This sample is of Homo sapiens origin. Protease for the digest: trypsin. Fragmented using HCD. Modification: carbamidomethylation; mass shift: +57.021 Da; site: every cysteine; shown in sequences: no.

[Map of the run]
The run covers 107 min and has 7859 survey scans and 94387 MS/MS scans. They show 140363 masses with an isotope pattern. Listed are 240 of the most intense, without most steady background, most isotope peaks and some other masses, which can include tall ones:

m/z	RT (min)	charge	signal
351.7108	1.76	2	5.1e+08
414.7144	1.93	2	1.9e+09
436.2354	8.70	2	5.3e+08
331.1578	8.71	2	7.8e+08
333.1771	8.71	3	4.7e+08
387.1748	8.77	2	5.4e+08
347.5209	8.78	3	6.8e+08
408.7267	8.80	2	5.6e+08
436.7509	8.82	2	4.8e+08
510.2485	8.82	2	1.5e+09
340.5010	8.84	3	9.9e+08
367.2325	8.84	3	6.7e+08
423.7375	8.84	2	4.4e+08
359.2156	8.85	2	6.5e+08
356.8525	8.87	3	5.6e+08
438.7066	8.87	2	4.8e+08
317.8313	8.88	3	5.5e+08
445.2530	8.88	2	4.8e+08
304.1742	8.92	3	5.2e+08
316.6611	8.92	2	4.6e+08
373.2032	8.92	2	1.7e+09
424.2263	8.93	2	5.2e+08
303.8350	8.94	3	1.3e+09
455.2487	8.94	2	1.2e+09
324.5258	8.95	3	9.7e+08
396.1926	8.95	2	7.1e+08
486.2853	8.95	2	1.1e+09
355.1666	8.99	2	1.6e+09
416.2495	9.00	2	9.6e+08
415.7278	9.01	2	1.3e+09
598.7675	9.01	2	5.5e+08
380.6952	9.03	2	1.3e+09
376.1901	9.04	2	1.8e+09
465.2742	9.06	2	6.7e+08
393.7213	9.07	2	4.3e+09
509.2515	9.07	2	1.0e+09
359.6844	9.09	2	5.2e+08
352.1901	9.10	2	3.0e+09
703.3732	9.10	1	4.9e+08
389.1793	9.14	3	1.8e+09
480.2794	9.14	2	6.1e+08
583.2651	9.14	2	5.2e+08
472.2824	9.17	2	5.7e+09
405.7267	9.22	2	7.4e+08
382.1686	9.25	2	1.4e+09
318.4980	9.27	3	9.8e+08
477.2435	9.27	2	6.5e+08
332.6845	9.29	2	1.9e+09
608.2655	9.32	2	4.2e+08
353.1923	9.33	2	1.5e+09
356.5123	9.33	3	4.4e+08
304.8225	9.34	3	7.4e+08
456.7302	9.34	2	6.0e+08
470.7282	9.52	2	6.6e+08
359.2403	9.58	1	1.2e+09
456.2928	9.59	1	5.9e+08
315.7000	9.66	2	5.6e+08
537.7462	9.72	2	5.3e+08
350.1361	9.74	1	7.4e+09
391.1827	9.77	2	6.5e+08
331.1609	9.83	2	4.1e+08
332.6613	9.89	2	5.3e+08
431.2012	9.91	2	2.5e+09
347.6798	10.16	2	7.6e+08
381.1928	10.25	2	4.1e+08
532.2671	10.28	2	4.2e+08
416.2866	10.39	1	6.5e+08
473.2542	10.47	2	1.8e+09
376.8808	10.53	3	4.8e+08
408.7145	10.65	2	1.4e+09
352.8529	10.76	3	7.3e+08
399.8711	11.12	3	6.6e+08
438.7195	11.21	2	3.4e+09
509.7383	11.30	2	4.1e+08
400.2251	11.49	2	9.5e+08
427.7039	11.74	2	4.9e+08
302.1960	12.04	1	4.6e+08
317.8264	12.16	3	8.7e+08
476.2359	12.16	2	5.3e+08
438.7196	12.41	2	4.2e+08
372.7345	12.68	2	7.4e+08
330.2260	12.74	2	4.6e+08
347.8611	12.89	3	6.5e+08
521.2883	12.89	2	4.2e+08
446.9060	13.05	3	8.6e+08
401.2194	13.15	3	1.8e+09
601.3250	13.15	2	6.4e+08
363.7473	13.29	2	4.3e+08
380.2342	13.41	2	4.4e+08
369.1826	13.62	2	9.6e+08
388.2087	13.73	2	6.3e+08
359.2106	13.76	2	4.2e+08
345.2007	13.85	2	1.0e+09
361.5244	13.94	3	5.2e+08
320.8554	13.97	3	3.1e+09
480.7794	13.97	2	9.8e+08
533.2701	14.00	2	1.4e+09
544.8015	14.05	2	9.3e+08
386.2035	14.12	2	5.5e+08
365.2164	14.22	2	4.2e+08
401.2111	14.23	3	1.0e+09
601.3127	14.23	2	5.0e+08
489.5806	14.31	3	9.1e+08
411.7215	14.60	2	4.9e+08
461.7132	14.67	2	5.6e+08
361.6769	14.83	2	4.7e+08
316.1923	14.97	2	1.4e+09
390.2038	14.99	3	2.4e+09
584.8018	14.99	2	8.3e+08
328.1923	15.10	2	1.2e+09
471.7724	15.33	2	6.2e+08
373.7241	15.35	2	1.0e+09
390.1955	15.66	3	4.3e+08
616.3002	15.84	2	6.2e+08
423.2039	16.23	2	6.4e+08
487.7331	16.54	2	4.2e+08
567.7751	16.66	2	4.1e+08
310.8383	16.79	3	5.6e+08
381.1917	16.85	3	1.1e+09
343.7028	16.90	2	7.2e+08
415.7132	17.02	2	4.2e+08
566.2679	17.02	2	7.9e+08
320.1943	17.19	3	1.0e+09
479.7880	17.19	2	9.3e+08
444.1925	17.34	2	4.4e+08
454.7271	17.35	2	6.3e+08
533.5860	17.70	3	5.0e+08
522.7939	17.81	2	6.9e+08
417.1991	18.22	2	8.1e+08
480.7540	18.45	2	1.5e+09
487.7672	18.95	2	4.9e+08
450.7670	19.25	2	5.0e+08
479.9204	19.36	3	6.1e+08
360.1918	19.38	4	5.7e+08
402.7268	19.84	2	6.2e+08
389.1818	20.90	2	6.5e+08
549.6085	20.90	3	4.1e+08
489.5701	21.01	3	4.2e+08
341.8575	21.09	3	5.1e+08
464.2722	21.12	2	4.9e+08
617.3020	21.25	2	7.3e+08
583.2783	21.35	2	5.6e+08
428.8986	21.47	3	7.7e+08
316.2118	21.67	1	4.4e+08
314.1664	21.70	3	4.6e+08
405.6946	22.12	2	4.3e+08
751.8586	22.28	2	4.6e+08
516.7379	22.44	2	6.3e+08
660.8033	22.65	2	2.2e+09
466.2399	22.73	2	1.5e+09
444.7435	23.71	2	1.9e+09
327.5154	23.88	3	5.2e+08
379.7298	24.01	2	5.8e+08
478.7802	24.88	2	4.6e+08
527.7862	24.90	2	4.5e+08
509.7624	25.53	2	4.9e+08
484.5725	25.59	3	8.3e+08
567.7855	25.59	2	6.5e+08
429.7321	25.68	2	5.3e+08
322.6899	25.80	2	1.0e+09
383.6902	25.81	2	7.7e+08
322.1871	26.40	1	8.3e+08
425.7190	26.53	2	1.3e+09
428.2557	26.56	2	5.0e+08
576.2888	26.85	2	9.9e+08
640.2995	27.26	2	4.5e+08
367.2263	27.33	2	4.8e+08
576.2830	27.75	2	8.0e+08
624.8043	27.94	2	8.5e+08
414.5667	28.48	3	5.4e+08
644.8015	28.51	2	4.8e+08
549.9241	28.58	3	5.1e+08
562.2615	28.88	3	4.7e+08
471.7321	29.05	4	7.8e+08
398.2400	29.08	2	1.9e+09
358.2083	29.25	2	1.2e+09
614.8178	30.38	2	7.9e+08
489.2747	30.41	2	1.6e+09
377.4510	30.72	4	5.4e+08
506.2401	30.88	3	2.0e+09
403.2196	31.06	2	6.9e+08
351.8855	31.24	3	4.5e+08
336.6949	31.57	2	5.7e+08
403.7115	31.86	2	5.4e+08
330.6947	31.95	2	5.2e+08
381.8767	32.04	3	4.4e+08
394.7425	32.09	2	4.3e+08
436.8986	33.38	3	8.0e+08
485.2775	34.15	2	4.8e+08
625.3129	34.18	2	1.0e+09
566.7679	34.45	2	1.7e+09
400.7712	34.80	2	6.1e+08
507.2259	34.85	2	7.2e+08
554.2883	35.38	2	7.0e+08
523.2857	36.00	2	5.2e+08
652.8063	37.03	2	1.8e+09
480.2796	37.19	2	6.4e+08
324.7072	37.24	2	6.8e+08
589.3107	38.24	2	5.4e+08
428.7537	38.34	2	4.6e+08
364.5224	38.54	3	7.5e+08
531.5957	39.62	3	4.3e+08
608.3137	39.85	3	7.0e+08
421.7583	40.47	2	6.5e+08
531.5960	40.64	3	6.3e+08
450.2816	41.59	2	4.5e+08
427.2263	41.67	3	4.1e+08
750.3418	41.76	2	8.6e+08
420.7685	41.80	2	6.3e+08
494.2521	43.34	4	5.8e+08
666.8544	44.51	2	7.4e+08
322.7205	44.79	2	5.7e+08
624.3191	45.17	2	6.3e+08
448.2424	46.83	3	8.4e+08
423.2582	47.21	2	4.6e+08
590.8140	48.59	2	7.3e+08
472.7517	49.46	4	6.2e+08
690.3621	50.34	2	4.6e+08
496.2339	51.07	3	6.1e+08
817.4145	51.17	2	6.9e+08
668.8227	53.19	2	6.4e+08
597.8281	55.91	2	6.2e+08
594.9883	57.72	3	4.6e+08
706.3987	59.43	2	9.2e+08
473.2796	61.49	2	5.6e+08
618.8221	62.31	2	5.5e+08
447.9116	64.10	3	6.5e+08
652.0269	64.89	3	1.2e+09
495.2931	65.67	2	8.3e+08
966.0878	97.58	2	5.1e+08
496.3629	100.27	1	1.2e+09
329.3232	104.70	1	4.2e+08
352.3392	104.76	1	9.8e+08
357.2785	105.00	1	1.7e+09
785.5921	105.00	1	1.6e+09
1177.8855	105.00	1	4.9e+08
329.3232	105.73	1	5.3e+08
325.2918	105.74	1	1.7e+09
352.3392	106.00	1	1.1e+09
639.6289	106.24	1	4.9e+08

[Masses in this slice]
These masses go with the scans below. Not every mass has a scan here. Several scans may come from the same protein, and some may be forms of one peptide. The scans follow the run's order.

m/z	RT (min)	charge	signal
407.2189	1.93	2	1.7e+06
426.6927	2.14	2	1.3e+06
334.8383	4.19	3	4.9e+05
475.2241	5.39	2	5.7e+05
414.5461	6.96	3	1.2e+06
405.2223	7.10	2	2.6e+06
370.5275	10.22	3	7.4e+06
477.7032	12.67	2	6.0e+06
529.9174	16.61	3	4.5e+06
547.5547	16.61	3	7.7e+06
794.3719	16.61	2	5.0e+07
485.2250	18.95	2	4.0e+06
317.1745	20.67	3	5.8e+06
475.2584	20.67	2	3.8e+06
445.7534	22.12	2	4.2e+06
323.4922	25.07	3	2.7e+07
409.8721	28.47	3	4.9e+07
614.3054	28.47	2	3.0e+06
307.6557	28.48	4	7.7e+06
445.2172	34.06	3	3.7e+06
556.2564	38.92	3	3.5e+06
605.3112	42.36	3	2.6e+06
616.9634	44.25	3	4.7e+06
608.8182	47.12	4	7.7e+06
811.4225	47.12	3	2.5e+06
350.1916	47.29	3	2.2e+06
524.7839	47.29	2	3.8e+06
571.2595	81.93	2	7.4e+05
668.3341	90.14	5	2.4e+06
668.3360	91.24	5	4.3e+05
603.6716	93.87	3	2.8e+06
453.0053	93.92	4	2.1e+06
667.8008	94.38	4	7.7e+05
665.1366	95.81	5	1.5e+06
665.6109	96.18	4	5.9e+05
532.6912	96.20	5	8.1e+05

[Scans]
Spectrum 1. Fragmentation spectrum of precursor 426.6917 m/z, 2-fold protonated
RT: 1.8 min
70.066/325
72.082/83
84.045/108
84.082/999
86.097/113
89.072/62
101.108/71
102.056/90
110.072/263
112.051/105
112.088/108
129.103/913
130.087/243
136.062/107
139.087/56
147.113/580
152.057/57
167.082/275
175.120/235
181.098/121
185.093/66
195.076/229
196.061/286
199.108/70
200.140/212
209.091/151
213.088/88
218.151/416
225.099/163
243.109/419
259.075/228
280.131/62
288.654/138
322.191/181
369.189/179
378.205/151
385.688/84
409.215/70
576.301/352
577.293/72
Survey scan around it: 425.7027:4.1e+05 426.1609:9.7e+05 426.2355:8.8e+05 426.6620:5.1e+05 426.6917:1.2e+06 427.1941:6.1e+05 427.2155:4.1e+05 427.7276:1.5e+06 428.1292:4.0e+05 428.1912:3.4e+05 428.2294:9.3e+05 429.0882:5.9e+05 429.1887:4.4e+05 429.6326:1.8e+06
Peak labels: y1 +K = 147.113 | y4 +SGS = 378.205 | y6 +PT = 576.301 | y6²⁺ = 288.654 | y1-H2O = 129.103 | y1-NH3 = 130.087 | b2-CH4SO = 213.088 | b2-H2O = 259.075 | a1 = 102.056 | imm. P = 70.066 | imm. E-H2O = 84.045 | imm. K-NH3 = 84.082 | imm. K = 101.108
Peptide call: EM[Oxidation]PTSGSK - 90%
From: Bifunctional glutamate/proline--tRNA ligase (EPRS1, P07814)

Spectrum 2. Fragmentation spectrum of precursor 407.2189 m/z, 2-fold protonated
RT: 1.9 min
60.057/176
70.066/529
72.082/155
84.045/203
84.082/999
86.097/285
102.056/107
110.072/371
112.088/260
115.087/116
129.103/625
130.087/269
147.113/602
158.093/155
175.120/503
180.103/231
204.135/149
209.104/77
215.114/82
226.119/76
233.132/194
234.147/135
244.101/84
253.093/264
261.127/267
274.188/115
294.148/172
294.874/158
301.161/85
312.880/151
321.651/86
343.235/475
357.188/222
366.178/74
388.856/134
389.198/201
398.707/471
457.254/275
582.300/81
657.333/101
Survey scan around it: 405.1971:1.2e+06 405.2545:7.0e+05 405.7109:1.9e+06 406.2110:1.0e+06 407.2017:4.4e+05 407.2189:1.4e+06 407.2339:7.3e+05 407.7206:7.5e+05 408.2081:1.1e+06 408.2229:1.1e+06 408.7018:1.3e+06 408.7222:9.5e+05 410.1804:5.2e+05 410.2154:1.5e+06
Peak labels: y1 +R = 175.120 | y4 +PQG = 457.254 | y6 +AE = 657.333 | b3 +RAE = 357.188 | b5 +PQ = 582.300 | y1-NH3 = 158.093 | y2-NH3 = 215.114 | precursor-NH3²⁺ = 398.707 | imm. P = 70.066 | imm. E-H2O = 84.045 | imm. E = 102.056 | imm. R-NH3 = 112.088
Peptide call: RAEPQGR - 99%
From: Telomerase RNA component interacting RNase (TRIR, Q9BQ61)

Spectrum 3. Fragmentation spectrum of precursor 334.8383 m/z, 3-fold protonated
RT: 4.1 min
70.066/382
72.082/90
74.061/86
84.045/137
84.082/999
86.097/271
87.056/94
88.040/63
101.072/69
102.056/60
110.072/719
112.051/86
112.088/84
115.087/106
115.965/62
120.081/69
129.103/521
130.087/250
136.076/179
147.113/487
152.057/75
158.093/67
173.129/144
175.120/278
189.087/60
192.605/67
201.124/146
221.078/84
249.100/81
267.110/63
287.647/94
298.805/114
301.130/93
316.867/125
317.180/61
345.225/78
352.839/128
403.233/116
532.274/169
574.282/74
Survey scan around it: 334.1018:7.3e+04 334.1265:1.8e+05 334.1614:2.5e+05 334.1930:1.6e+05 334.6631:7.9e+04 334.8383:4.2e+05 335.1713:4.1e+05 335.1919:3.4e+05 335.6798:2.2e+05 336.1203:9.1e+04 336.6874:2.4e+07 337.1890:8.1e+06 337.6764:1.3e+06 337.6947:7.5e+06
Peak labels: y1 +K = 147.113 | y1²⁺ = 74.061 | y5 = 574.282 | y5²⁺ = 287.647 | y1-H2O = 129.103 | y1-NH3 = 130.087 | imm. P = 70.066 | imm. K-NH3 = 84.082 | imm. N = 87.056 | imm. D = 88.040 | imm. H = 110.072 | imm. Y = 136.076
Peptide call: KYHPDTNK - 90%
From: DnaJ homolog subfamily A member 3, mitochondrial (DNAJA3, Q96EY1)

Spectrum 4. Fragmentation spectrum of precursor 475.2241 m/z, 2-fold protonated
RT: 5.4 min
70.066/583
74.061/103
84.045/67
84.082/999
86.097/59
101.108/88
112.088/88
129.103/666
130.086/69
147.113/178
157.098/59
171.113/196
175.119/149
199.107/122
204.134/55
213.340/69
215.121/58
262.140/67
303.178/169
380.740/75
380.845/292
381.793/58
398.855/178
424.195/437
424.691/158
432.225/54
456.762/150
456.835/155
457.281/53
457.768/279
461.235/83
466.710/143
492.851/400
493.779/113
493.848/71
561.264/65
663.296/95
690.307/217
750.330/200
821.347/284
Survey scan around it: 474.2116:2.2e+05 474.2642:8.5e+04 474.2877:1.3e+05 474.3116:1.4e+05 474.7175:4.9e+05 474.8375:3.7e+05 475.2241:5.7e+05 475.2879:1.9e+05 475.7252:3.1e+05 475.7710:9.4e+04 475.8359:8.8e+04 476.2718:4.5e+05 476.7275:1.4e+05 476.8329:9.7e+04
Peak labels: y1 +R = 175.119 | y2 +Q = 303.178 | y3 +E = 432.225 | y4 +E = 561.264 | y5 +E = 690.307 | y6 +M = 821.347 | a1 = 101.108 | precursor-NH3²⁺ = 466.710 | imm. E-H2O = 84.045 | imm. K-NH3 = 84.082 | imm. R-NH3 = 112.088
Peptide call: KMEEEQR - 99%
From: Telomerase RNA component interacting RNase (TRIR, Q9BQ61)

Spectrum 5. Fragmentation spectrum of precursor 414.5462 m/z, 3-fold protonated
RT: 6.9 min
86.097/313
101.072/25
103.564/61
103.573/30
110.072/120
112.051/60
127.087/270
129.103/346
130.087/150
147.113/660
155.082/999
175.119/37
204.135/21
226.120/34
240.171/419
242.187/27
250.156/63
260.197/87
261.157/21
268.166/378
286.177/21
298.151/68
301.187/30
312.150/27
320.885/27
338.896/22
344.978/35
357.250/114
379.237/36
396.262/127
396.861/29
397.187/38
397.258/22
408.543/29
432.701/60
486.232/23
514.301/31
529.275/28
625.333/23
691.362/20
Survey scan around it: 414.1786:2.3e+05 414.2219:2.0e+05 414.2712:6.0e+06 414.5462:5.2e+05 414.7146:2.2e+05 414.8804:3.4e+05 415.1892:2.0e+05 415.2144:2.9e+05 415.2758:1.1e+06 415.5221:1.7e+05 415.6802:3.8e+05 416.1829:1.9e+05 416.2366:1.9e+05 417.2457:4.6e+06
Peak labels: y1 +K = 147.113 | y2 +N = 261.157 | b4 = 486.232 | b5²⁺ +H = 312.150 | y1-H2O = 129.103 | y1-NH3 = 130.087 | b7-H2O²⁺ = 397.187 | b8-H2O²⁺ = 432.701 | precursor-H2O³⁺ = 408.543 | imm. H = 110.072
Peptide call: AREEHTSAVNK - 90%
From: F-box only protein 4 (FBXO4, Q9UKT5)

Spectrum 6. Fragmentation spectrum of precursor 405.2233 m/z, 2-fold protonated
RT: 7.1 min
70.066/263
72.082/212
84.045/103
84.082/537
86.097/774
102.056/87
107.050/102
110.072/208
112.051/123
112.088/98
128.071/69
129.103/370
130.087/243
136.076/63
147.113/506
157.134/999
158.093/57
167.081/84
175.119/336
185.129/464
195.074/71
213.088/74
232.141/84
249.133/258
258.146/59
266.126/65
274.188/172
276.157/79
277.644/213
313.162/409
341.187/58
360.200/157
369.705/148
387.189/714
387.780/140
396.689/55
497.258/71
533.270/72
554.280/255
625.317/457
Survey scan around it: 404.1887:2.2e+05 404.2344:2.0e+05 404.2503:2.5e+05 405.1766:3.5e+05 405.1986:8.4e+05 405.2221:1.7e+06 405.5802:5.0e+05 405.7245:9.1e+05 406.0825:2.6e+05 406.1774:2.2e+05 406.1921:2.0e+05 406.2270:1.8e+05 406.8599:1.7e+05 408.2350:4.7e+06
Peak labels: y1 +R = 175.119 | y2 +G = 232.141 | y3 +Q = 360.200 | y4 +H = 497.258 | y4²⁺ = 249.133 | y5 +G = 554.280 | y5²⁺ = 277.644 | y6 +A = 625.317 | y6²⁺ = 313.162 | y7²⁺ +L = 369.705 | b2 +AL = 185.129 | y1-NH3 = 158.093 | a2 = 157.134 | int HQ = 266.126 | imm. Q-NH3 = 84.045 | imm. L/I = 86.097 | imm. H = 110.072 | imm. R-NH3 = 112.088
Peptide call: ALAGHQGR - 99%
From: Microtubule-actin cross-linking factor 1, isoforms 1/2/3/4/5 (MACF1, Q9UPN3)

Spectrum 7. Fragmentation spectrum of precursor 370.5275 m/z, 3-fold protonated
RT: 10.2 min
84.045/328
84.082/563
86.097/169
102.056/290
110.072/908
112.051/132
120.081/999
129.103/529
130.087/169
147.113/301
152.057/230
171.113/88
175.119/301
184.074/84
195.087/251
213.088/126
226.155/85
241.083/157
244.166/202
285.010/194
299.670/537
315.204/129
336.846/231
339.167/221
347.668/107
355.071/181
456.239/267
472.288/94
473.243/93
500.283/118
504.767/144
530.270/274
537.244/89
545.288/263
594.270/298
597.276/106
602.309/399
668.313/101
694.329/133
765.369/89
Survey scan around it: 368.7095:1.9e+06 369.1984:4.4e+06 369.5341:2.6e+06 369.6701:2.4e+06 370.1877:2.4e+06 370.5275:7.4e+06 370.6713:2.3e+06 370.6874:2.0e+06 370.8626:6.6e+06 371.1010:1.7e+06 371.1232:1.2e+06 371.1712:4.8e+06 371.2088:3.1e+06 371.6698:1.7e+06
Peak labels: y1 +K = 147.113 | y2 +P = 244.166 | y3 +A = 315.204 | y8²⁺ = 456.239 | y9²⁺ +P = 504.767 | y9³⁺ = 336.846 | y1-H2O = 129.103 | y1-NH3 = 130.087 | y2-H2O = 226.155 | a2 = 171.113 | imm. K-NH3 = 84.082
Peptide call: TPNNRPDAPK - 90%
From: U3 small nucleolar RNA-associated protein 14 homolog A (UTP14A, Q9BVJ6) (or a close relative)

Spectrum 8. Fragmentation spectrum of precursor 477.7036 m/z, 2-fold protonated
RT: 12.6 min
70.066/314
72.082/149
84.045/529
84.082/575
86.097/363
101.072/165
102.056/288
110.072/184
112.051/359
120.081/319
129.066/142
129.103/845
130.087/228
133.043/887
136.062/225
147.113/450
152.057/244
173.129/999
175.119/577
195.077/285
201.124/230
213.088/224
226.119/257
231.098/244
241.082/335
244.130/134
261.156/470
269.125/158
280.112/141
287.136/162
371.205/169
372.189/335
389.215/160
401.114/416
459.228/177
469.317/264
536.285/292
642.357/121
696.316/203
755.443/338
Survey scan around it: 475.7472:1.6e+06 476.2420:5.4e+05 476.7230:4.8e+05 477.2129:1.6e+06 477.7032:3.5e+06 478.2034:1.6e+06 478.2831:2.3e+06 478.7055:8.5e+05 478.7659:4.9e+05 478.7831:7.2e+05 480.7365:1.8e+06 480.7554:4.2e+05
Peak labels: y1 +K = 147.113 | y2 +N = 261.156 | y3 +Q = 389.215 | y4 +F = 536.285 | y5 +C = 696.316 | y1-H2O = 129.103 | y1-NH3 = 130.087 | y2-NH3 = 244.130 | y3-H2O = 371.205 | y3-NH3 = 372.189 | b2-H2O = 241.082 | b3-H2O = 401.114 | a1 = 102.056 | a2 = 231.098 | imm. E-H2O = 84.045 | imm. K-NH3 = 84.082 | imm. Q = 101.072 | imm. F = 120.081 | imm. C(cam) = 133.043
Peptide call: EECFQNK - 99%
From: U3 small nucleolar RNA-associated protein 14 homolog A (UTP14A, Q9BVJ6)

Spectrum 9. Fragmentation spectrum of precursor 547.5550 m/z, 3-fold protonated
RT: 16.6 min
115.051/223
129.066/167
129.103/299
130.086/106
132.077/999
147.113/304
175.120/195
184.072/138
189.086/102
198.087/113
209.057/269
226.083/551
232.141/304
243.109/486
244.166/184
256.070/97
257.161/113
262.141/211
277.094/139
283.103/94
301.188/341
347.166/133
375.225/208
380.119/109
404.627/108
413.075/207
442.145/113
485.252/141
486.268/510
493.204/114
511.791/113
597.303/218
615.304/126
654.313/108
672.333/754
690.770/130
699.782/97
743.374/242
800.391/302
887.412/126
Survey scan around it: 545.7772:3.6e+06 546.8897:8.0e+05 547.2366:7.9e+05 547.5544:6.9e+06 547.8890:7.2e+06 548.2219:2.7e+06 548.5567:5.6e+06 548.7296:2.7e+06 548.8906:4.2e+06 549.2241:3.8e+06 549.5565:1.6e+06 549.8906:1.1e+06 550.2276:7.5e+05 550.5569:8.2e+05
Peak labels: none made
Peptide call: unassigned

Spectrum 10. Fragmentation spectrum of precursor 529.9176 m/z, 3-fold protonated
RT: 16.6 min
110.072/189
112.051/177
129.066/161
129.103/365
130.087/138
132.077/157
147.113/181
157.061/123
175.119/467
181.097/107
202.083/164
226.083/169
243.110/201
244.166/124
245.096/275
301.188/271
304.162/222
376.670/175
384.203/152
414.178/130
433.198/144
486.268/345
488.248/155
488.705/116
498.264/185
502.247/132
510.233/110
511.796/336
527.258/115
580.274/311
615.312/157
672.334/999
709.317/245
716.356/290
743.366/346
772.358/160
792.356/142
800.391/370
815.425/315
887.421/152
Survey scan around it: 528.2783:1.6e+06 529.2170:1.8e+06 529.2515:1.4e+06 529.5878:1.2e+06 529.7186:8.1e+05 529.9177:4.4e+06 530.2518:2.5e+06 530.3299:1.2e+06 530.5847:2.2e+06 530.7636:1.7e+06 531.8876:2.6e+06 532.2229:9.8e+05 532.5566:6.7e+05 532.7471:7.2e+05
Peak labels: y1 +K = 147.113 | y2 +P = 244.166 | y3 +G = 301.188 | y5 +GQ = 486.268 | y6 +E = 615.312 | y7 +G = 672.334 | y8 +A = 743.366 | y9 +G = 800.391 | y10 +S = 887.421 | b2 +NQ = 243.110 | b5 +GGG = 414.178 | b6 +L = 527.258 | y1-H2O = 129.103 | y1-NH3 = 130.087 | b2-NH3 = 226.083 | b6-NH3 = 510.233 | int GA = 129.066
Peptide call: NQGGGLSSSGAGEGQGPK - 99%
From: Bifunctional glutamate/proline--tRNA ligase (EPRS1, P07814)

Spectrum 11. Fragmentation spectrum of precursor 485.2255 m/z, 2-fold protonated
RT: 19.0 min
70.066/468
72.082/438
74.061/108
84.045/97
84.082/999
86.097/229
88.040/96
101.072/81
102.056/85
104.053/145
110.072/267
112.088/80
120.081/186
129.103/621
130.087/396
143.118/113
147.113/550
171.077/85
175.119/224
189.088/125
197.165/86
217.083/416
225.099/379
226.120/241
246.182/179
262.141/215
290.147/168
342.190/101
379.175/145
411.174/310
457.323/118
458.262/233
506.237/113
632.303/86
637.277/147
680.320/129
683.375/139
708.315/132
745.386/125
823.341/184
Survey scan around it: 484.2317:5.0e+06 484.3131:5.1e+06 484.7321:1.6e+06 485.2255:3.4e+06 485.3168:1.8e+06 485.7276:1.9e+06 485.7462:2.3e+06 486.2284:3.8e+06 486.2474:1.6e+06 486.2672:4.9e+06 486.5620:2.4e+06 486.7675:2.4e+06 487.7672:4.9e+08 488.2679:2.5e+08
Peak labels: y1 +K = 147.113 | y2 +D = 262.141 | b4 = 506.237 | b5 +M = 637.277 | b6 +A = 708.315 | b7 +D = 823.341 | y1-H2O = 129.103 | y1-NH3 = 130.087 | a6 = 680.320 | imm. K-NH3 = 84.082 | imm. D = 88.040 | imm. M = 104.053 | imm. R-NH3 = 112.088 | imm. F = 120.081
Peptide call: RDFSMADK - 99%
From: Coatomer subunit beta' (COPB2, P35606)

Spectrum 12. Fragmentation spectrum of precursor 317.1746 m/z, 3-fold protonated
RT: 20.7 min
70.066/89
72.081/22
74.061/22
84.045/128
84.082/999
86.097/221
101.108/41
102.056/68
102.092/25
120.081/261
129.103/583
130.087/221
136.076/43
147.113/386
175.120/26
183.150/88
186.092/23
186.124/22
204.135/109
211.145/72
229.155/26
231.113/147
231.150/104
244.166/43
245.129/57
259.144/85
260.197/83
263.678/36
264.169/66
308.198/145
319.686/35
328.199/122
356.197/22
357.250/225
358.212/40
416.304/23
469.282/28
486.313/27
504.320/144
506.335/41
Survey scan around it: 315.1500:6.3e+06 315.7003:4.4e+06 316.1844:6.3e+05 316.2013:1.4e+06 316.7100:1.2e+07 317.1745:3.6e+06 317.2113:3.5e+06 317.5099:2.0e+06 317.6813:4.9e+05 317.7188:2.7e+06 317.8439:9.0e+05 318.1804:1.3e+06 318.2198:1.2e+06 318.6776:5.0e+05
Peak labels: y1 +K = 147.113 | y1²⁺ = 74.061 | y3 +LR = 416.304 | y1-H2O = 129.103 | y1-NH3 = 130.087 | y4-NH3²⁺ = 264.169 | y5-H2O²⁺ = 328.199 | a1 = 102.056 | imm. E-H2O = 84.045 | imm. K-NH3 = 84.082 | imm. L/I = 86.097 | imm. K = 101.108 | imm. F = 120.081
Peptide call: EFEQLRK - 60%
From: U3 small nucleolar RNA-associated protein 14 homolog A (UTP14A, Q9BVJ6), if the peptide is right

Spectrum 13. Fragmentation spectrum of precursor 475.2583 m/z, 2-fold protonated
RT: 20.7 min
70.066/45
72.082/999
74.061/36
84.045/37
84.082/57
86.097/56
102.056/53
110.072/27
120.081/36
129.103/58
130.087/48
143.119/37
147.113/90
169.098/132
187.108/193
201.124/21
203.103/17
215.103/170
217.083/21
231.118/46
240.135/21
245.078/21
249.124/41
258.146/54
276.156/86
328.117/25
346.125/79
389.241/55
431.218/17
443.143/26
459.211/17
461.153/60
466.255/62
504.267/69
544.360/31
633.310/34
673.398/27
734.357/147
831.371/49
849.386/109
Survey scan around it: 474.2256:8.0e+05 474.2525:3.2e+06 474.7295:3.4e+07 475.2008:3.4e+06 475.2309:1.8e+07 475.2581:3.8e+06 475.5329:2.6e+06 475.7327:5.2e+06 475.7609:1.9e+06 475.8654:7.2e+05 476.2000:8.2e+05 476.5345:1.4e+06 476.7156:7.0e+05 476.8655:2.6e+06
Peak labels: y1 +K = 147.113 | y4 +QLR = 544.360 | y5 +E = 673.398 | y1-H2O = 129.103 | y1-NH3 = 130.087 | a1 = 102.056 | a2 = 249.124 | precursor-H2O²⁺ = 466.255 | imm. E-H2O = 84.045 | imm. K-NH3 = 84.082 | imm. L/I = 86.097 | imm. F = 120.081
Peptide call: EFEQLRK - 90%
From: U3 small nucleolar RNA-associated protein 14 homolog A (UTP14A, Q9BVJ6)
Probably co-isolated: VDTEDIEK/2 at m/z 474.73, with b2 = 215.103 | y2 = 276.156 | y3 = 389.241 | y4 = 504.267 | y5 = 633.310 | y6 = 734.357 | y7 = 849.386

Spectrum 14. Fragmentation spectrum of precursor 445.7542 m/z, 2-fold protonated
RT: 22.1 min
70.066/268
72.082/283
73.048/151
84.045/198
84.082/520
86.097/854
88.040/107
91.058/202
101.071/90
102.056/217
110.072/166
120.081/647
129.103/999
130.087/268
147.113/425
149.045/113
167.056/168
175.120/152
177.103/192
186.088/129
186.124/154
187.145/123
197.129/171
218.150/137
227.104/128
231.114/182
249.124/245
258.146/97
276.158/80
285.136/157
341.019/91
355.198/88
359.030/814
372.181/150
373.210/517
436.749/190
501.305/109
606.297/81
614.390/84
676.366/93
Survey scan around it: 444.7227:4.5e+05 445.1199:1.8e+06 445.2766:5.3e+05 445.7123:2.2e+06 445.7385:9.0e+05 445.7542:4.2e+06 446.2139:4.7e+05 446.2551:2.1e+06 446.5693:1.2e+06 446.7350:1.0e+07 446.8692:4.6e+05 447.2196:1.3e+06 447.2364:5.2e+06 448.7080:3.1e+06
Peak labels: y1 +K = 147.113 | y2 +E = 276.158 | y3 +P = 373.210 | y4 +K = 501.305 | y5 +L = 614.390 | y1-H2O = 129.103 | y1-NH3 = 130.087 | y2-H2O = 258.146 | y3-H2O = 355.198 | a1 = 102.056 | a2 = 249.124 | precursor-H2O²⁺ = 436.749 | int PE = 227.104 | imm. P = 70.066 | imm. E-H2O = 84.045 | imm. K-NH3 = 84.082 | imm. L/I = 86.097 | imm. F = 120.081
Peptide call: EFLKPEK - 99%
From: Prolyl 3-hydroxylase OGFOD1 (OGFOD1, Q8N543)

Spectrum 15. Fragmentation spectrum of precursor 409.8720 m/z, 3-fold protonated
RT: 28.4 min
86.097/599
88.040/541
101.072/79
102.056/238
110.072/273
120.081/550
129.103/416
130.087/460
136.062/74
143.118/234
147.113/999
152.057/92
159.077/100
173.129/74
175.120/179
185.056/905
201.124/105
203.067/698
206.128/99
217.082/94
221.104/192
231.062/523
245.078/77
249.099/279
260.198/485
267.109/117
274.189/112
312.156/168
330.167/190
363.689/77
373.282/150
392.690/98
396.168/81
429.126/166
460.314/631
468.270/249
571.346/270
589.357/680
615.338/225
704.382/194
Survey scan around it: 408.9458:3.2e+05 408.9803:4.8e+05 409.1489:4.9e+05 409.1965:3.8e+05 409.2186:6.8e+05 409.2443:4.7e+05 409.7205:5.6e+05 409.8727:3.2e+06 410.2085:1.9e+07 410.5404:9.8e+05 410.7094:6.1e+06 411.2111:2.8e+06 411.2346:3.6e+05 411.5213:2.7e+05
Peak labels: y1 +R = 175.120 | y2 +V = 274.189 | y3²⁺ +H = 206.128 | y4 +G = 468.270 | y5 +F = 615.338 | b2 +EH = 267.109 | y6-NH3²⁺ = 363.689 | b2-H2O = 249.099 | b3-H2O = 396.168 | a1 = 102.056 | imm. Q = 101.072 | imm. H = 110.072 | imm. F = 120.081
Peptide call: EHFAQFGHVR - 99%
From: SRA stem-loop-interacting RNA-binding protein, mitochondrial (SLIRP, Q9GZT3)
Probably co-isolated: DDESLIK/2 at m/z 410.21, with y1 = 147.113 | b2 = 231.062 | y2 = 260.198 | y3 = 373.282 | y4 = 460.314 | y5 = 589.357 | y6 = 704.382

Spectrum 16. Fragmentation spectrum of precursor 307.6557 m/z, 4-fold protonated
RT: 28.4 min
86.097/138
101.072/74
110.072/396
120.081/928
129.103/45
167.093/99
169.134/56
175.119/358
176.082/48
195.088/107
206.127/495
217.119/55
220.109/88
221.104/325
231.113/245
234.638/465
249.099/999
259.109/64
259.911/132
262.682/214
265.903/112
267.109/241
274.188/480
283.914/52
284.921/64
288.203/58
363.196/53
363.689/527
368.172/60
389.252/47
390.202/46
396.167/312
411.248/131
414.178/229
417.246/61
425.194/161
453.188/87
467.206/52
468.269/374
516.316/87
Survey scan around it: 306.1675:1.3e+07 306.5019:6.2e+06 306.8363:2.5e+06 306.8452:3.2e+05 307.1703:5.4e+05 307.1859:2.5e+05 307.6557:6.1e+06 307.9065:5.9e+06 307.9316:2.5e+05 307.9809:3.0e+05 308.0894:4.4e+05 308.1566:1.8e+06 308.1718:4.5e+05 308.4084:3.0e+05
Same neutral mass as scan 15, at another charge and at about the same time. The peaks in common include that scan's b2, y1, y2, y3²⁺ and y4.
Peak labels: y1 +R = 175.119 | y2 +V = 274.188 | y3 +H = 411.248 | y3²⁺ = 206.127 | y4 +G = 468.269 | y4²⁺ = 234.638 | b2 +EH = 267.109 | b3 +F = 414.178 | y6-NH3²⁺ = 363.689 | b2-H2O = 249.099 | b3-H2O = 396.167 | b4-H2O = 467.206 | int GH-CO = 167.093 | int GH = 195.088 | imm. Q = 101.072 | imm. H = 110.072 | imm. F = 120.081
Peptide call: EHFAQFGHVR - 99%
From: SRA stem-loop-interacting RNA-binding protein, mitochondrial (SLIRP, Q9GZT3)

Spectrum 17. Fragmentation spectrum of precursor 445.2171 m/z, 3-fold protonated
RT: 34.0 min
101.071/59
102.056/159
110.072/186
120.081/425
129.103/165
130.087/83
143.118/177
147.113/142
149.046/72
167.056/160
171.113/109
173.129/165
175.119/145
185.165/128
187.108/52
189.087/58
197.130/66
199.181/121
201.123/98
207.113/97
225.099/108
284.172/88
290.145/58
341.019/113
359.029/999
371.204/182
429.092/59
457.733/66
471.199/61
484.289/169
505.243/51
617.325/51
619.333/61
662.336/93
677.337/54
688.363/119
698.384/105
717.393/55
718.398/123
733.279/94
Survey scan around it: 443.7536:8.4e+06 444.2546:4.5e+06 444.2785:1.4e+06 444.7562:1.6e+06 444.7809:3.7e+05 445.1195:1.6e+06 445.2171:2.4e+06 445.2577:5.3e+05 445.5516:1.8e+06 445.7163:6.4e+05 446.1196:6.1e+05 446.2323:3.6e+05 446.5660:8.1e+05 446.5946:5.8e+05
Peak labels: y1 +K = 147.113 | y2 +H = 284.172 | y3 +S = 371.204 | y4 +I = 484.289 | y6 +DV = 698.384 | y8²⁺ +SE = 457.733 | y1-H2O = 129.103 | y1-NH3 = 130.087 | b7-H2O = 733.279 | a1 = 101.071 | imm. E = 102.056 | imm. H = 110.072 | imm. F = 120.081
Peptide call: QGSFSEDVISHK - 99%
From: Microtubule-actin cross-linking factor 1, isoforms 1/2/3/4/5 (MACF1, Q9UPN3)

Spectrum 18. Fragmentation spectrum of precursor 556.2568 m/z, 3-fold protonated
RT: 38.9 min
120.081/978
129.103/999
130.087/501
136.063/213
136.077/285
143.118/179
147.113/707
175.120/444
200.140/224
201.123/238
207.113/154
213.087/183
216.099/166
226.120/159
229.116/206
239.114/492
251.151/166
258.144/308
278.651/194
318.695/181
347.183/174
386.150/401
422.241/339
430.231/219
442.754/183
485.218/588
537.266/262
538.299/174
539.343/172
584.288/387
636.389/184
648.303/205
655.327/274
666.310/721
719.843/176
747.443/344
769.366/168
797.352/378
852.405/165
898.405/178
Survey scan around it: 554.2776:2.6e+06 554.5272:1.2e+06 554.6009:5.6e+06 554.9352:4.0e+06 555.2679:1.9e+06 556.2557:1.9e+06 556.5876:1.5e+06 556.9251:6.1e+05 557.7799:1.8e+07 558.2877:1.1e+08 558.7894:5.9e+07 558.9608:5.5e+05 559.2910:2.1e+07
Peak labels: y1 +K = 147.113 | y3 +FQ = 422.241 | y4 +D = 537.266 | y5 +E = 666.310 | y6 +M = 797.352 | y7 +T = 898.405 | b2 +TH = 239.114 | b3 +M[Oxidation] = 386.150 | b4 +V = 485.218 | b5 +V = 584.288 | b6 +A = 655.327 | b7 +N = 769.366 | y1-H2O = 129.103 | y1-NH3 = 130.087 | y2-NH3 = 258.144 | y5-H2O = 648.303 | b8-H2O = 852.405 | int NT = 216.099 | imm. F = 120.081
Peptide call: THM[Oxidation]VVANTMEDFQK - 99%
From: Bifunctional glutamate/proline--tRNA ligase (EPRS1, P07814)

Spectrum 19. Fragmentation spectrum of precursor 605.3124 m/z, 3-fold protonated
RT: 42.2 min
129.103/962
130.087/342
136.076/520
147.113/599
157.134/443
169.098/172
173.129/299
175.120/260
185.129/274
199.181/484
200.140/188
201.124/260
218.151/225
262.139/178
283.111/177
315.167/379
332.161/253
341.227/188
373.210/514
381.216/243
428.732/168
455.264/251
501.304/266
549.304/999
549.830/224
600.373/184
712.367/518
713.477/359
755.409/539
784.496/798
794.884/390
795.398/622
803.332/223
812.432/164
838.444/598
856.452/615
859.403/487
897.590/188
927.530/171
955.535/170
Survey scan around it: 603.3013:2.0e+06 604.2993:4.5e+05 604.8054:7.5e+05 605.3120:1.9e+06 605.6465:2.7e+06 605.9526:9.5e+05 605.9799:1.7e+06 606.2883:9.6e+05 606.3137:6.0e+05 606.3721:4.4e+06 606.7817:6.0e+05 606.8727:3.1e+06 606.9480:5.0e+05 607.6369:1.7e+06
Peak labels: y1 +K = 147.113 | y2 +A = 218.151 | y3 +Y = 381.216 | y5 +PA = 549.304 | y6 +Y = 712.367 | y7 +M[Oxidation] = 859.403 | b2 +AI = 185.129 | b3 +R = 341.227 | b7 = 755.409 | b8 +T = 856.452 | b8²⁺ = 428.732 | b9 +V = 955.535 | y1-H2O = 129.103 | y1-NH3 = 130.087 | y2-H2O = 200.140 | y2-NH3 = 201.124 | b8-H2O = 838.444 | a2 = 157.134 | a9 = 927.530 | int PA = 169.098 | int YPA = 332.161 | imm. Y = 136.076
Peptide call: AIRPTSETVM[Oxidation]YPAYAK - 99%
From: Bifunctional glutamate/proline--tRNA ligase (EPRS1, P07814)

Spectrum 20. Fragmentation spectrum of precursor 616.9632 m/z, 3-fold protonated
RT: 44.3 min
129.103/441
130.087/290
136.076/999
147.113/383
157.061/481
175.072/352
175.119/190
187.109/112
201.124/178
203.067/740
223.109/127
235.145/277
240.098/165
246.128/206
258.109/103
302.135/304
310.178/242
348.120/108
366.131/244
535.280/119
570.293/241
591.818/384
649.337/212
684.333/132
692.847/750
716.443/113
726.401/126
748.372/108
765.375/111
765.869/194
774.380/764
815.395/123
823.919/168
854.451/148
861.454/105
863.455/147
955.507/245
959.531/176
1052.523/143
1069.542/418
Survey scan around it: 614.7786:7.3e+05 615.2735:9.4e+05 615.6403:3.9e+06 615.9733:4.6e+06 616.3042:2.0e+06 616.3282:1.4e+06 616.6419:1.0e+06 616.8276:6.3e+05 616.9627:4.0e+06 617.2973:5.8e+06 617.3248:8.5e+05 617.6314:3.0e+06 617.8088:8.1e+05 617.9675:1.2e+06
Peak labels: y1 +K = 147.113 | y2 +Y = 310.178 | y4 +PY = 570.293 | y5 +R = 726.401 | y6 +Q = 854.451 | y7 +T = 955.507 | y8 +N = 1069.542 | y8²⁺ = 535.280 | y9²⁺ +L = 591.818 | y10²⁺ +D = 649.337 | y11²⁺ +S = 692.847 | y12²⁺ +Y = 774.380 | y13²⁺ +V = 823.919 | b2 +SD = 203.067 | b3 +V = 302.135 | y1-H2O = 129.103 | y1-NH3 = 130.087 | y8-NH3 = 1052.523 | y11-NH3²⁺ = 684.333 | y12-H2O²⁺ = 765.375 | y12-NH3²⁺ = 765.869 | y13-NH3²⁺ = 815.395 | a2 = 175.072 | int YSD-H2O = 348.120 | int YSD = 366.131 | imm. Y = 136.076
Peptide call: SDVYSDLNTQRPYYK - 99%
From: TYRO protein tyrosine kinase-binding protein (TYROBP, O43914)

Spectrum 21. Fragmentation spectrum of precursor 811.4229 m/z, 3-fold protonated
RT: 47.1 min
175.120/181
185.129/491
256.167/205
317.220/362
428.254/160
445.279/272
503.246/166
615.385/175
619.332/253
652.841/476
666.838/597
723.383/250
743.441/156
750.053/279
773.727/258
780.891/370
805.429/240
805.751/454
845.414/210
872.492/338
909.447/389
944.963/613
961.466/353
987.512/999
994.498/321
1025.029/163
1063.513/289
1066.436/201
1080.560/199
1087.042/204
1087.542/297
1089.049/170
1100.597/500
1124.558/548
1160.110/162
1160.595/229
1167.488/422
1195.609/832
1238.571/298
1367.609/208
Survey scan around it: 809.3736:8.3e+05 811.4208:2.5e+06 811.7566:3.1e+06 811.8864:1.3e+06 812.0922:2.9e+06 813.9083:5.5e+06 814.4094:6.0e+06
Peak labels: y3 +GLK = 317.220 | y4 +Q = 445.279 | y6 +AV = 615.385 | y7 +Q = 743.441 | y8 +E = 872.492 | y9 +D = 987.512 | y10 +L = 1100.597 | y11²⁺ +H = 619.332 | y18²⁺ = 1025.029 | y19²⁺ +Q = 1089.049 | y20²⁺ +A = 1124.558 | y20³⁺ = 750.053 | y21³⁺ +A = 773.727 | b2 +LA = 185.129 | b3 +A = 256.167 | b11 = 1195.609 | b12²⁺ +H = 666.838 | b13²⁺ +L = 723.383 | b14²⁺ +D = 780.891 | b15²⁺ +E = 845.414 | b16²⁺ +Q = 909.447 | b17²⁺ +A = 944.963 | b18²⁺ +V = 994.498 | b20²⁺ +QG = 1087.042 | y4-NH3 = 428.254 | precursor-H2O³⁺ = 805.429 | precursor-NH3³⁺ = 805.751 | b20²⁺ isotope = 1087.542
Peptide call: LAAQENRPVTDHLDEQAVQGLK - 99%
From: Tubulin-specific chaperone D (TBCD, Q9BTW9)

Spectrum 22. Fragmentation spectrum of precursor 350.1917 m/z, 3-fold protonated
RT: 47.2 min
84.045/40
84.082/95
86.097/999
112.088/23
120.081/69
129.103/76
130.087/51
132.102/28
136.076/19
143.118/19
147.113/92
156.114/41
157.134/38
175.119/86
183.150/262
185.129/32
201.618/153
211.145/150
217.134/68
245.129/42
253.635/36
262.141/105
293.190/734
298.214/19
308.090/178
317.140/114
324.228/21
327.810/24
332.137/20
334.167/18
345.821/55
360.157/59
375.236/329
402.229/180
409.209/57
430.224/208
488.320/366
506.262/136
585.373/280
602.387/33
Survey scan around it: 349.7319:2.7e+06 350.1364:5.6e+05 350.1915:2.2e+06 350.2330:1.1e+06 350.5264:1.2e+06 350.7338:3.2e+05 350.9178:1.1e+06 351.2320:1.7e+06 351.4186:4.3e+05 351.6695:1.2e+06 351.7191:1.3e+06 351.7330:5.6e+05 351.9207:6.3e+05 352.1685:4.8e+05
Peak labels: y1 +K = 147.113 | y2 +D = 262.141 | y3 +F = 409.209 | y4 +P = 506.262 | y4²⁺ = 253.635 | b2 +RC = 317.140 | b3 +I = 430.224 | y1-H2O = 129.103 | y1-NH3 = 130.087 | a3 = 402.229 | int ILP = 324.228 | int PFD = 360.157 | imm. K-NH3 = 84.082 | imm. L/I = 86.097 | imm. R-NH3 = 112.088 | imm. F = 120.081
Peptide call: RCILPFDK - 99%
From: SRA stem-loop-interacting RNA-binding protein, mitochondrial (SLIRP, Q9GZT3)

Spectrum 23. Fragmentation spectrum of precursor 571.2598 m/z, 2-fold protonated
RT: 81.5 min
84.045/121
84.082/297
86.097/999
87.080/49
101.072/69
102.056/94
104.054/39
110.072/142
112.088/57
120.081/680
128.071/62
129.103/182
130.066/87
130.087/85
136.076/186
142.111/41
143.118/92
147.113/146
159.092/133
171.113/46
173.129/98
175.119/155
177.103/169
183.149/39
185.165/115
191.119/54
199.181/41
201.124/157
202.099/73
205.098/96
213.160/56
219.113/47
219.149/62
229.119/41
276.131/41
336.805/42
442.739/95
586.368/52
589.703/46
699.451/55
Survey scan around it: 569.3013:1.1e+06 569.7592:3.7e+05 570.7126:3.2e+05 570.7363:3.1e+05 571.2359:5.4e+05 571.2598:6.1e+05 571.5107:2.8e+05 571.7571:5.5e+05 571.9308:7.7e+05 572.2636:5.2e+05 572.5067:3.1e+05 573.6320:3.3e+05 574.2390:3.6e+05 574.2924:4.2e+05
Peak labels: none made
Peptide call: no peptide assigned

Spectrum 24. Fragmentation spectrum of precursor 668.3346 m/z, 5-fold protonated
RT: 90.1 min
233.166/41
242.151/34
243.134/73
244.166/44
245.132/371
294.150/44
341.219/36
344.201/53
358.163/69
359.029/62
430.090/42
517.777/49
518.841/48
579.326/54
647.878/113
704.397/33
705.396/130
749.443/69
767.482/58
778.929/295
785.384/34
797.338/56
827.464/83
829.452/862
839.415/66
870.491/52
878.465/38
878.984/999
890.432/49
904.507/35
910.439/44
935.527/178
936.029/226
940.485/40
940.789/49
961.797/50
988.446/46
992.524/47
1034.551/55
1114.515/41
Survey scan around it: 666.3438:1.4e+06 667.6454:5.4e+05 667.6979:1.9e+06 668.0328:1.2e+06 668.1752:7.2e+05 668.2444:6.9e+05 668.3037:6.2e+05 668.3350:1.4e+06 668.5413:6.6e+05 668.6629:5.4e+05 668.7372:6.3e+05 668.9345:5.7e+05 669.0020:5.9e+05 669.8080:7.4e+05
Peak labels: y2 +M[Oxidation]K = 294.150 | y16²⁺ = 988.446 | y19³⁺ +HIK = 785.384 | y22³⁺ +AML = 890.432 | y24³⁺ +DV = 961.797 | b14-H2O²⁺ = 778.929
Peptide call: VILEDVAMLHIKPDQFTYTSDHFETIM[Oxidation]K - 60%
From: Bifunctional glutamate/proline--tRNA ligase (EPRS1, P07814), if the peptide is right

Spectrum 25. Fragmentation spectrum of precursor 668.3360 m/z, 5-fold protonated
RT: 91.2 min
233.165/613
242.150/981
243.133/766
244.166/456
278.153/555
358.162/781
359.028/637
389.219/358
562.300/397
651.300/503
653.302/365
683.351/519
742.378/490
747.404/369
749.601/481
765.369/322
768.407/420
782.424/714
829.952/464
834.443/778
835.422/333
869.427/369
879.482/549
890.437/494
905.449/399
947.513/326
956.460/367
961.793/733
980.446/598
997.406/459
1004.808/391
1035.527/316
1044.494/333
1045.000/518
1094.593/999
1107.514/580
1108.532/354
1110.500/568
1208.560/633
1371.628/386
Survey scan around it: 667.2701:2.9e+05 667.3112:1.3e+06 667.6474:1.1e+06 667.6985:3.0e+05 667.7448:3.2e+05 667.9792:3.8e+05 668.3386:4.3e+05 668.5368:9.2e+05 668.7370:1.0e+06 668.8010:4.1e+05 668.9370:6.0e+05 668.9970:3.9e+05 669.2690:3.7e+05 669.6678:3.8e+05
Peak labels: y2 +MK = 278.153 | y6 = 768.407 | y7 +H = 905.449 | y9 +SD = 1107.514 | y10 +T = 1208.560 | y11 +Y = 1371.628 | y16²⁺ = 980.446 | y17²⁺ +K = 1044.494 | y22³⁺ = 890.437 | y24³⁺ +DV = 961.793 | y25³⁺ +E = 1004.808 | int LED = 358.162 | y17²⁺ isotope = 1045.000
Peptide call: VILEDVAM[Oxidation]LHIKPDQFTYTSDHFETIMK - 90%
From: Bifunctional glutamate/proline--tRNA ligase (EPRS1, P07814)

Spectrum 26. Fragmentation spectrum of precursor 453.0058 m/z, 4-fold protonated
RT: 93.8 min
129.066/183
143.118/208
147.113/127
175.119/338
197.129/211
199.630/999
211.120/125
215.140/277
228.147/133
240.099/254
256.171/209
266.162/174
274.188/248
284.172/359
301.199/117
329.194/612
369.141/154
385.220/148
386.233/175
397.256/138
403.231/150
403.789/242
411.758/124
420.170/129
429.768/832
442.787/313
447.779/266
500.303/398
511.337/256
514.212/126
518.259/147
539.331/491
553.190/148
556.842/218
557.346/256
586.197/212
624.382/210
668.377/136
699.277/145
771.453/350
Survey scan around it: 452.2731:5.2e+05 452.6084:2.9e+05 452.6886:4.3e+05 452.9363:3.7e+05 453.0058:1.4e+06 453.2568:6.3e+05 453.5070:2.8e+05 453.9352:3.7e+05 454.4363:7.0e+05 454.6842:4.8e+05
Peak labels: y1 +K = 147.113 | y2 +H = 284.172 | y3 +L = 397.256 | y5 +NL = 624.382 | y6 +F = 771.453 | y6²⁺ = 386.233 | b2 +AR = 228.147 | b3 +T = 329.194 | b5 +PL = 539.331 | b6 +E = 668.377 | y2-H2O = 266.162 | b2-NH3 = 211.120 | a3 = 301.199 | a5 = 511.337 | int QEIF = 518.259
Peptide call: ARTPLEQEIFNLLHK - 99%
From: U3 small nucleolar RNA-associated protein 14 homolog A (UTP14A, Q9BVJ6) (or a close relative)

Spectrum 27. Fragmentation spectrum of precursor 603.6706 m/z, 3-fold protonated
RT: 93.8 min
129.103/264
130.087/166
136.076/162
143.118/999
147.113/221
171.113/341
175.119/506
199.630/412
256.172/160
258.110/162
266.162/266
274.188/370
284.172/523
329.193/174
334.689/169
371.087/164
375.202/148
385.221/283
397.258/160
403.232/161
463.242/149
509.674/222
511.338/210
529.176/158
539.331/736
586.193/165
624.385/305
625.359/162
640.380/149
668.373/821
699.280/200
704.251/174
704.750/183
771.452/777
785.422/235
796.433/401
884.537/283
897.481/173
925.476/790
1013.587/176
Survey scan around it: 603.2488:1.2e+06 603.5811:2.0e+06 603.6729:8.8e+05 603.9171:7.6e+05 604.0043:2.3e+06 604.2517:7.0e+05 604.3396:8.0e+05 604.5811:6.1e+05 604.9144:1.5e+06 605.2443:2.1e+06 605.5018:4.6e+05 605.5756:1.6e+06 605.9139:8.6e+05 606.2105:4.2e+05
The same neutral mass as scan 26, in a different charge state and at about the same time. The peaks in common include scan 26's b3, b5, b6, y1, y2, y3, y5 and y6.
Peak labels: y1 +K = 147.113 | y2 +H = 284.172 | y3 +L = 397.258 | y5 +NL = 624.385 | y6 +F = 771.452 | y7 +I = 884.537 | y8 +E = 1013.587 | b3 +ART = 329.193 | b5 +PL = 539.331 | b6 +E = 668.373 | b6²⁺ = 334.689 | b7 +Q = 796.433 | b8 +E = 925.476 | b8²⁺ = 463.242 | y1-H2O = 129.103 | y1-NH3 = 130.087 | y2-H2O = 266.162 | a5 = 511.338 | a6 = 640.380 | a8 = 897.481 | int EQ = 258.110 | int IFN = 375.202
Peptide call: ARTPLEQEIFNLLHK - 99%
From: U3 small nucleolar RNA-associated protein 14 homolog A (UTP14A, Q9BVJ6) (or a close relative)

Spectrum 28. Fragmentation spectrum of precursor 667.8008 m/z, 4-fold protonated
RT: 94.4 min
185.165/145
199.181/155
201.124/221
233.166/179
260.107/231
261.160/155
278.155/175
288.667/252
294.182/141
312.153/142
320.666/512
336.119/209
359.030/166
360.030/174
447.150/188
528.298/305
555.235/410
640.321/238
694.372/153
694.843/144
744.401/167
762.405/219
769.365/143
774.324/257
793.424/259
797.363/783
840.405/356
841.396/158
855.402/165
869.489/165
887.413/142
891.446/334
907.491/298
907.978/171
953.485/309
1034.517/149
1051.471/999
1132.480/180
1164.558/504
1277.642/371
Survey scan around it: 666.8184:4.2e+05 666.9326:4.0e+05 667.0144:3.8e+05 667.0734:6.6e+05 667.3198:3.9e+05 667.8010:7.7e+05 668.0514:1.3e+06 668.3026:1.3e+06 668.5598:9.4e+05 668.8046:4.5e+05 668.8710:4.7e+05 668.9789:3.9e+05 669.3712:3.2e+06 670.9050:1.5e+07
Peak labels: y2 +MK = 278.155 | y4 +HL = 528.298 | y6 +AY = 762.405 | y7 +E = 891.446 | y8 +C = 1051.471 | y9 +I = 1164.558 | y10 +L = 1277.642 | b5 = 555.235 | b7 +IE = 797.363 | b10 +YGD = 1132.480 | y11-NH3²⁺ = 694.843 | a7 = 769.365 | int MQ = 260.107 | int YGD = 336.119
Peptide call: M[Oxidation]VHNGIEYGDMQLICEAYHLMK - 90%
From: 6-phosphogluconate dehydrogenase, decarboxylating (PGD, P52209)

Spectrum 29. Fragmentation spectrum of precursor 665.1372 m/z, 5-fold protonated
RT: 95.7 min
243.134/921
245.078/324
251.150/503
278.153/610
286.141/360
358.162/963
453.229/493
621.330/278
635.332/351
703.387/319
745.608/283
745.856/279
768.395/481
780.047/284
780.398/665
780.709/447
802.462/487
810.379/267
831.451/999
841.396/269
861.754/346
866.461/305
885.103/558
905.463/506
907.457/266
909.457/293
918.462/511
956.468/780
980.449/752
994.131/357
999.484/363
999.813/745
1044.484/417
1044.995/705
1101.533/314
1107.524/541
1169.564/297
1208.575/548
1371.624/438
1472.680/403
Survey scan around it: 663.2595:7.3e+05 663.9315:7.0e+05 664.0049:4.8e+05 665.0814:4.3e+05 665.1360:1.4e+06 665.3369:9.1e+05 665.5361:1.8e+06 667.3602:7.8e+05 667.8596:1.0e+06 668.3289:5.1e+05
Compared with scan 25, this peptide measures about 15.99 Da lighter. The peaks in common include scan 25's y2, y6, y7, y9, y10, y11, y16²⁺ and y17²⁺. Shifted by that mass, divided by the ion's charge: scan 25's y22³⁺ to 885.103, y24³⁺ to 956.468, y25³⁺ to 999.484.
Peak labels: y2 +MK = 278.153 | y5 +ETI = 621.330 | y6 +F = 768.395 | y7 +H = 905.463 | y7²⁺ = 453.229 | y9 +SD = 1107.524 | y10 +T = 1208.575 | y11 +Y = 1371.624 | y12 +T = 1472.680 | y13²⁺ +F = 810.379 | y16²⁺ +PDQ = 980.449 | y17²⁺ +K = 1044.484 | y19²⁺ +HI = 1169.564 | y19³⁺ = 780.047 | y22³⁺ +AML = 885.103 | y24³⁺ +DV = 956.468 | y25³⁺ +E = 999.484 | int LE = 243.134 | int ED = 245.078 | int LH = 251.150 | int DVA = 286.141 | int LED = 358.162 | y25³⁺ isotope = 999.813 | y17²⁺ isotope = 1044.995
Peptide call: VILEDVAMLHIKPDQFTYTSDHFETIMK - 99%
From: Bifunctional glutamate/proline--tRNA ligase (EPRS1, P07814)

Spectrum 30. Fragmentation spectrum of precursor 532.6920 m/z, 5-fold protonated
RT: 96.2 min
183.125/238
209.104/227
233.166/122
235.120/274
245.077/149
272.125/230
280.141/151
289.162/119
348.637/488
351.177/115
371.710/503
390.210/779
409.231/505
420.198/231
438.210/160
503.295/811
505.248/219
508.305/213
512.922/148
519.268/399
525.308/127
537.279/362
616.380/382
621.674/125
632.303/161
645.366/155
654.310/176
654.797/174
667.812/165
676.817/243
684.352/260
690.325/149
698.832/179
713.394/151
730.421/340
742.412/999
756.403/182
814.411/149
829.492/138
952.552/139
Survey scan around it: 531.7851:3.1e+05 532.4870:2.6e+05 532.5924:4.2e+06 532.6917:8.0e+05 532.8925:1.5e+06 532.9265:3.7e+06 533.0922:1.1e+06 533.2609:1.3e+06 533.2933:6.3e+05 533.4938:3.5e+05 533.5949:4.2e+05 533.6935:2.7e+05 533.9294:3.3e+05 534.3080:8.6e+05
Peak labels: y3 +PHR = 409.231 | y4 +V = 508.305 | y6 +PH = 742.412 | y6²⁺ = 371.710 | y8 +PI = 952.552 | y9²⁺ +P = 525.308 | y16³⁺ = 621.674 | b2 +AH = 209.104 | b3 +A = 280.141 | b4 +A = 351.177 | b5 +S = 438.210 | b6 +V = 537.279 | b7 +F = 684.352 | b5-H2O = 420.198 | b6-H2O = 519.268 | b8-H2O²⁺ = 390.210 | int PH = 235.120
Peptide call: AHAASVFLTLLHFDSPPIPHVPHR - 99%
From: Tubulin-specific chaperone D (TBCD, Q9BTW9)

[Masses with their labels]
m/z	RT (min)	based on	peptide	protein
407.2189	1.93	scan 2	RAEPQGR	TRIR
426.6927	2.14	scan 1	EM[Oxidation]PTSGSK	EPRS1
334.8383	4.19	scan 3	KYHPDTNK	DNAJA3
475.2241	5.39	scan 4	KMEEEQR	TRIR
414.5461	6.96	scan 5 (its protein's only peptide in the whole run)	AREEHTSAVNK	FBXO4 (rests on one peptide)
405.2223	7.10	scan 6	ALAGHQGR	MACF1
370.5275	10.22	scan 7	TPNNRPDAPK	UTP14A (or a close relative)
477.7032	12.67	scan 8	EECFQNK	UTP14A
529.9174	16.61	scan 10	NQGGGLSSSGAGEGQGPK	EPRS1
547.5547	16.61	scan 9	unknown	-
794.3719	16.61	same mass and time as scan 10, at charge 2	NQGGGLSSSGAGEGQGPK	EPRS1
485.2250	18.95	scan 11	RDFSMADK	COPB2
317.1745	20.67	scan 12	EFEQLRK (uncertain)	UTP14A, if the peptide is right
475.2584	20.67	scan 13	EFEQLRK	UTP14A
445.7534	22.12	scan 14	EFLKPEK	OGFOD1
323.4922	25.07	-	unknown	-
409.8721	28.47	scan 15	EHFAQFGHVR	SLIRP
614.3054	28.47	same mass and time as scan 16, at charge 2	EHFAQFGHVR	SLIRP
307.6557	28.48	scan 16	EHFAQFGHVR	SLIRP
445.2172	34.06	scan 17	QGSFSEDVISHK	MACF1
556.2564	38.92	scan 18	THM[Oxidation]VVANTMEDFQK	EPRS1
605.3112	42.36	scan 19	AIRPTSETVM[Oxidation]YPAYAK	EPRS1
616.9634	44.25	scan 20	SDVYSDLNTQRPYYK	TYROBP
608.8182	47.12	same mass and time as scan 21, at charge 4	LAAQENRPVTDHLDEQAVQGLK	TBCD
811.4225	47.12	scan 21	LAAQENRPVTDHLDEQAVQGLK	TBCD
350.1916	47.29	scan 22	RCILPFDK	SLIRP
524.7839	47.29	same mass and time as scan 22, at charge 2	RCILPFDK	SLIRP
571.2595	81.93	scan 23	unknown	-
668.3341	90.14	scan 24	VILEDVAMLHIKPDQFTYTSDHFETIM[Oxidation]K (uncertain)	EPRS1, if the peptide is right
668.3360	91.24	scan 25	VILEDVAM[Oxidation]LHIKPDQFTYTSDHFETIMK	EPRS1
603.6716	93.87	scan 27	ARTPLEQEIFNLLHK	UTP14A (or a close relative)
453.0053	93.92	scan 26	ARTPLEQEIFNLLHK	UTP14A (or a close relative)
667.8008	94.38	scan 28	M[Oxidation]VHNGIEYGDMQLICEAYHLMK	PGD
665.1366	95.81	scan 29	VILEDVAMLHIKPDQFTYTSDHFETIMK	EPRS1
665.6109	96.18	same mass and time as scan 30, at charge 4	AHAASVFLTLLHFDSPPIPHVPHR	TBCD
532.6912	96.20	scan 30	AHAASVFLTLLHFDSPPIPHVPHR	TBCD

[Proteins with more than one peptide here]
- Scans 1, 10, 18, 19, 25 and 29: 5 peptides of Bifunctional glutamate/proline--tRNA ligase (EPRS1, P07814). These scans cover residues 251-278, 709-716, 992-1009, 1117-1132 and 1422-1435 of its 1512 residues. Scan 24 may belong here too.
- Scans 2 and 4: 2 peptides of Telomerase RNA component interacting RNase (TRIR, Q9BQ61). These scans cover residues 7-13 and 72-78 of its 176 residues.
- Scans 6 and 17: 2 peptides of Microtubule-actin cross-linking factor 1, isoforms 1/2/3/4/5 (MACF1, Q9UPN3). These scans cover residues 3636-3643 and 3925-3936 of its 7388 residues.
- Scans 7, 8, 13, 26 and 27: 4 peptides of U3 small nucleolar RNA-associated protein 14 homolog A (UTP14A, Q9BVJ6). These scans cover residues 180-194, 267-273, 520-526 and 541-550 of its 771 residues. 2 of the peptides could also come from a close relative. Scan 12 may belong here too.
- Scans 15, 16 and 22: 2 peptides of SRA stem-loop-interacting RNA-binding protein, mitochondrial (SLIRP, Q9GZT3). These scans cover residues 37-54 of its 109 residues.
- Scans 21 and 30: 2 peptides of Tubulin-specific chaperone D (TBCD, Q9BTW9). These scans cover residues 635-656 and 919-942 of its 1192 residues.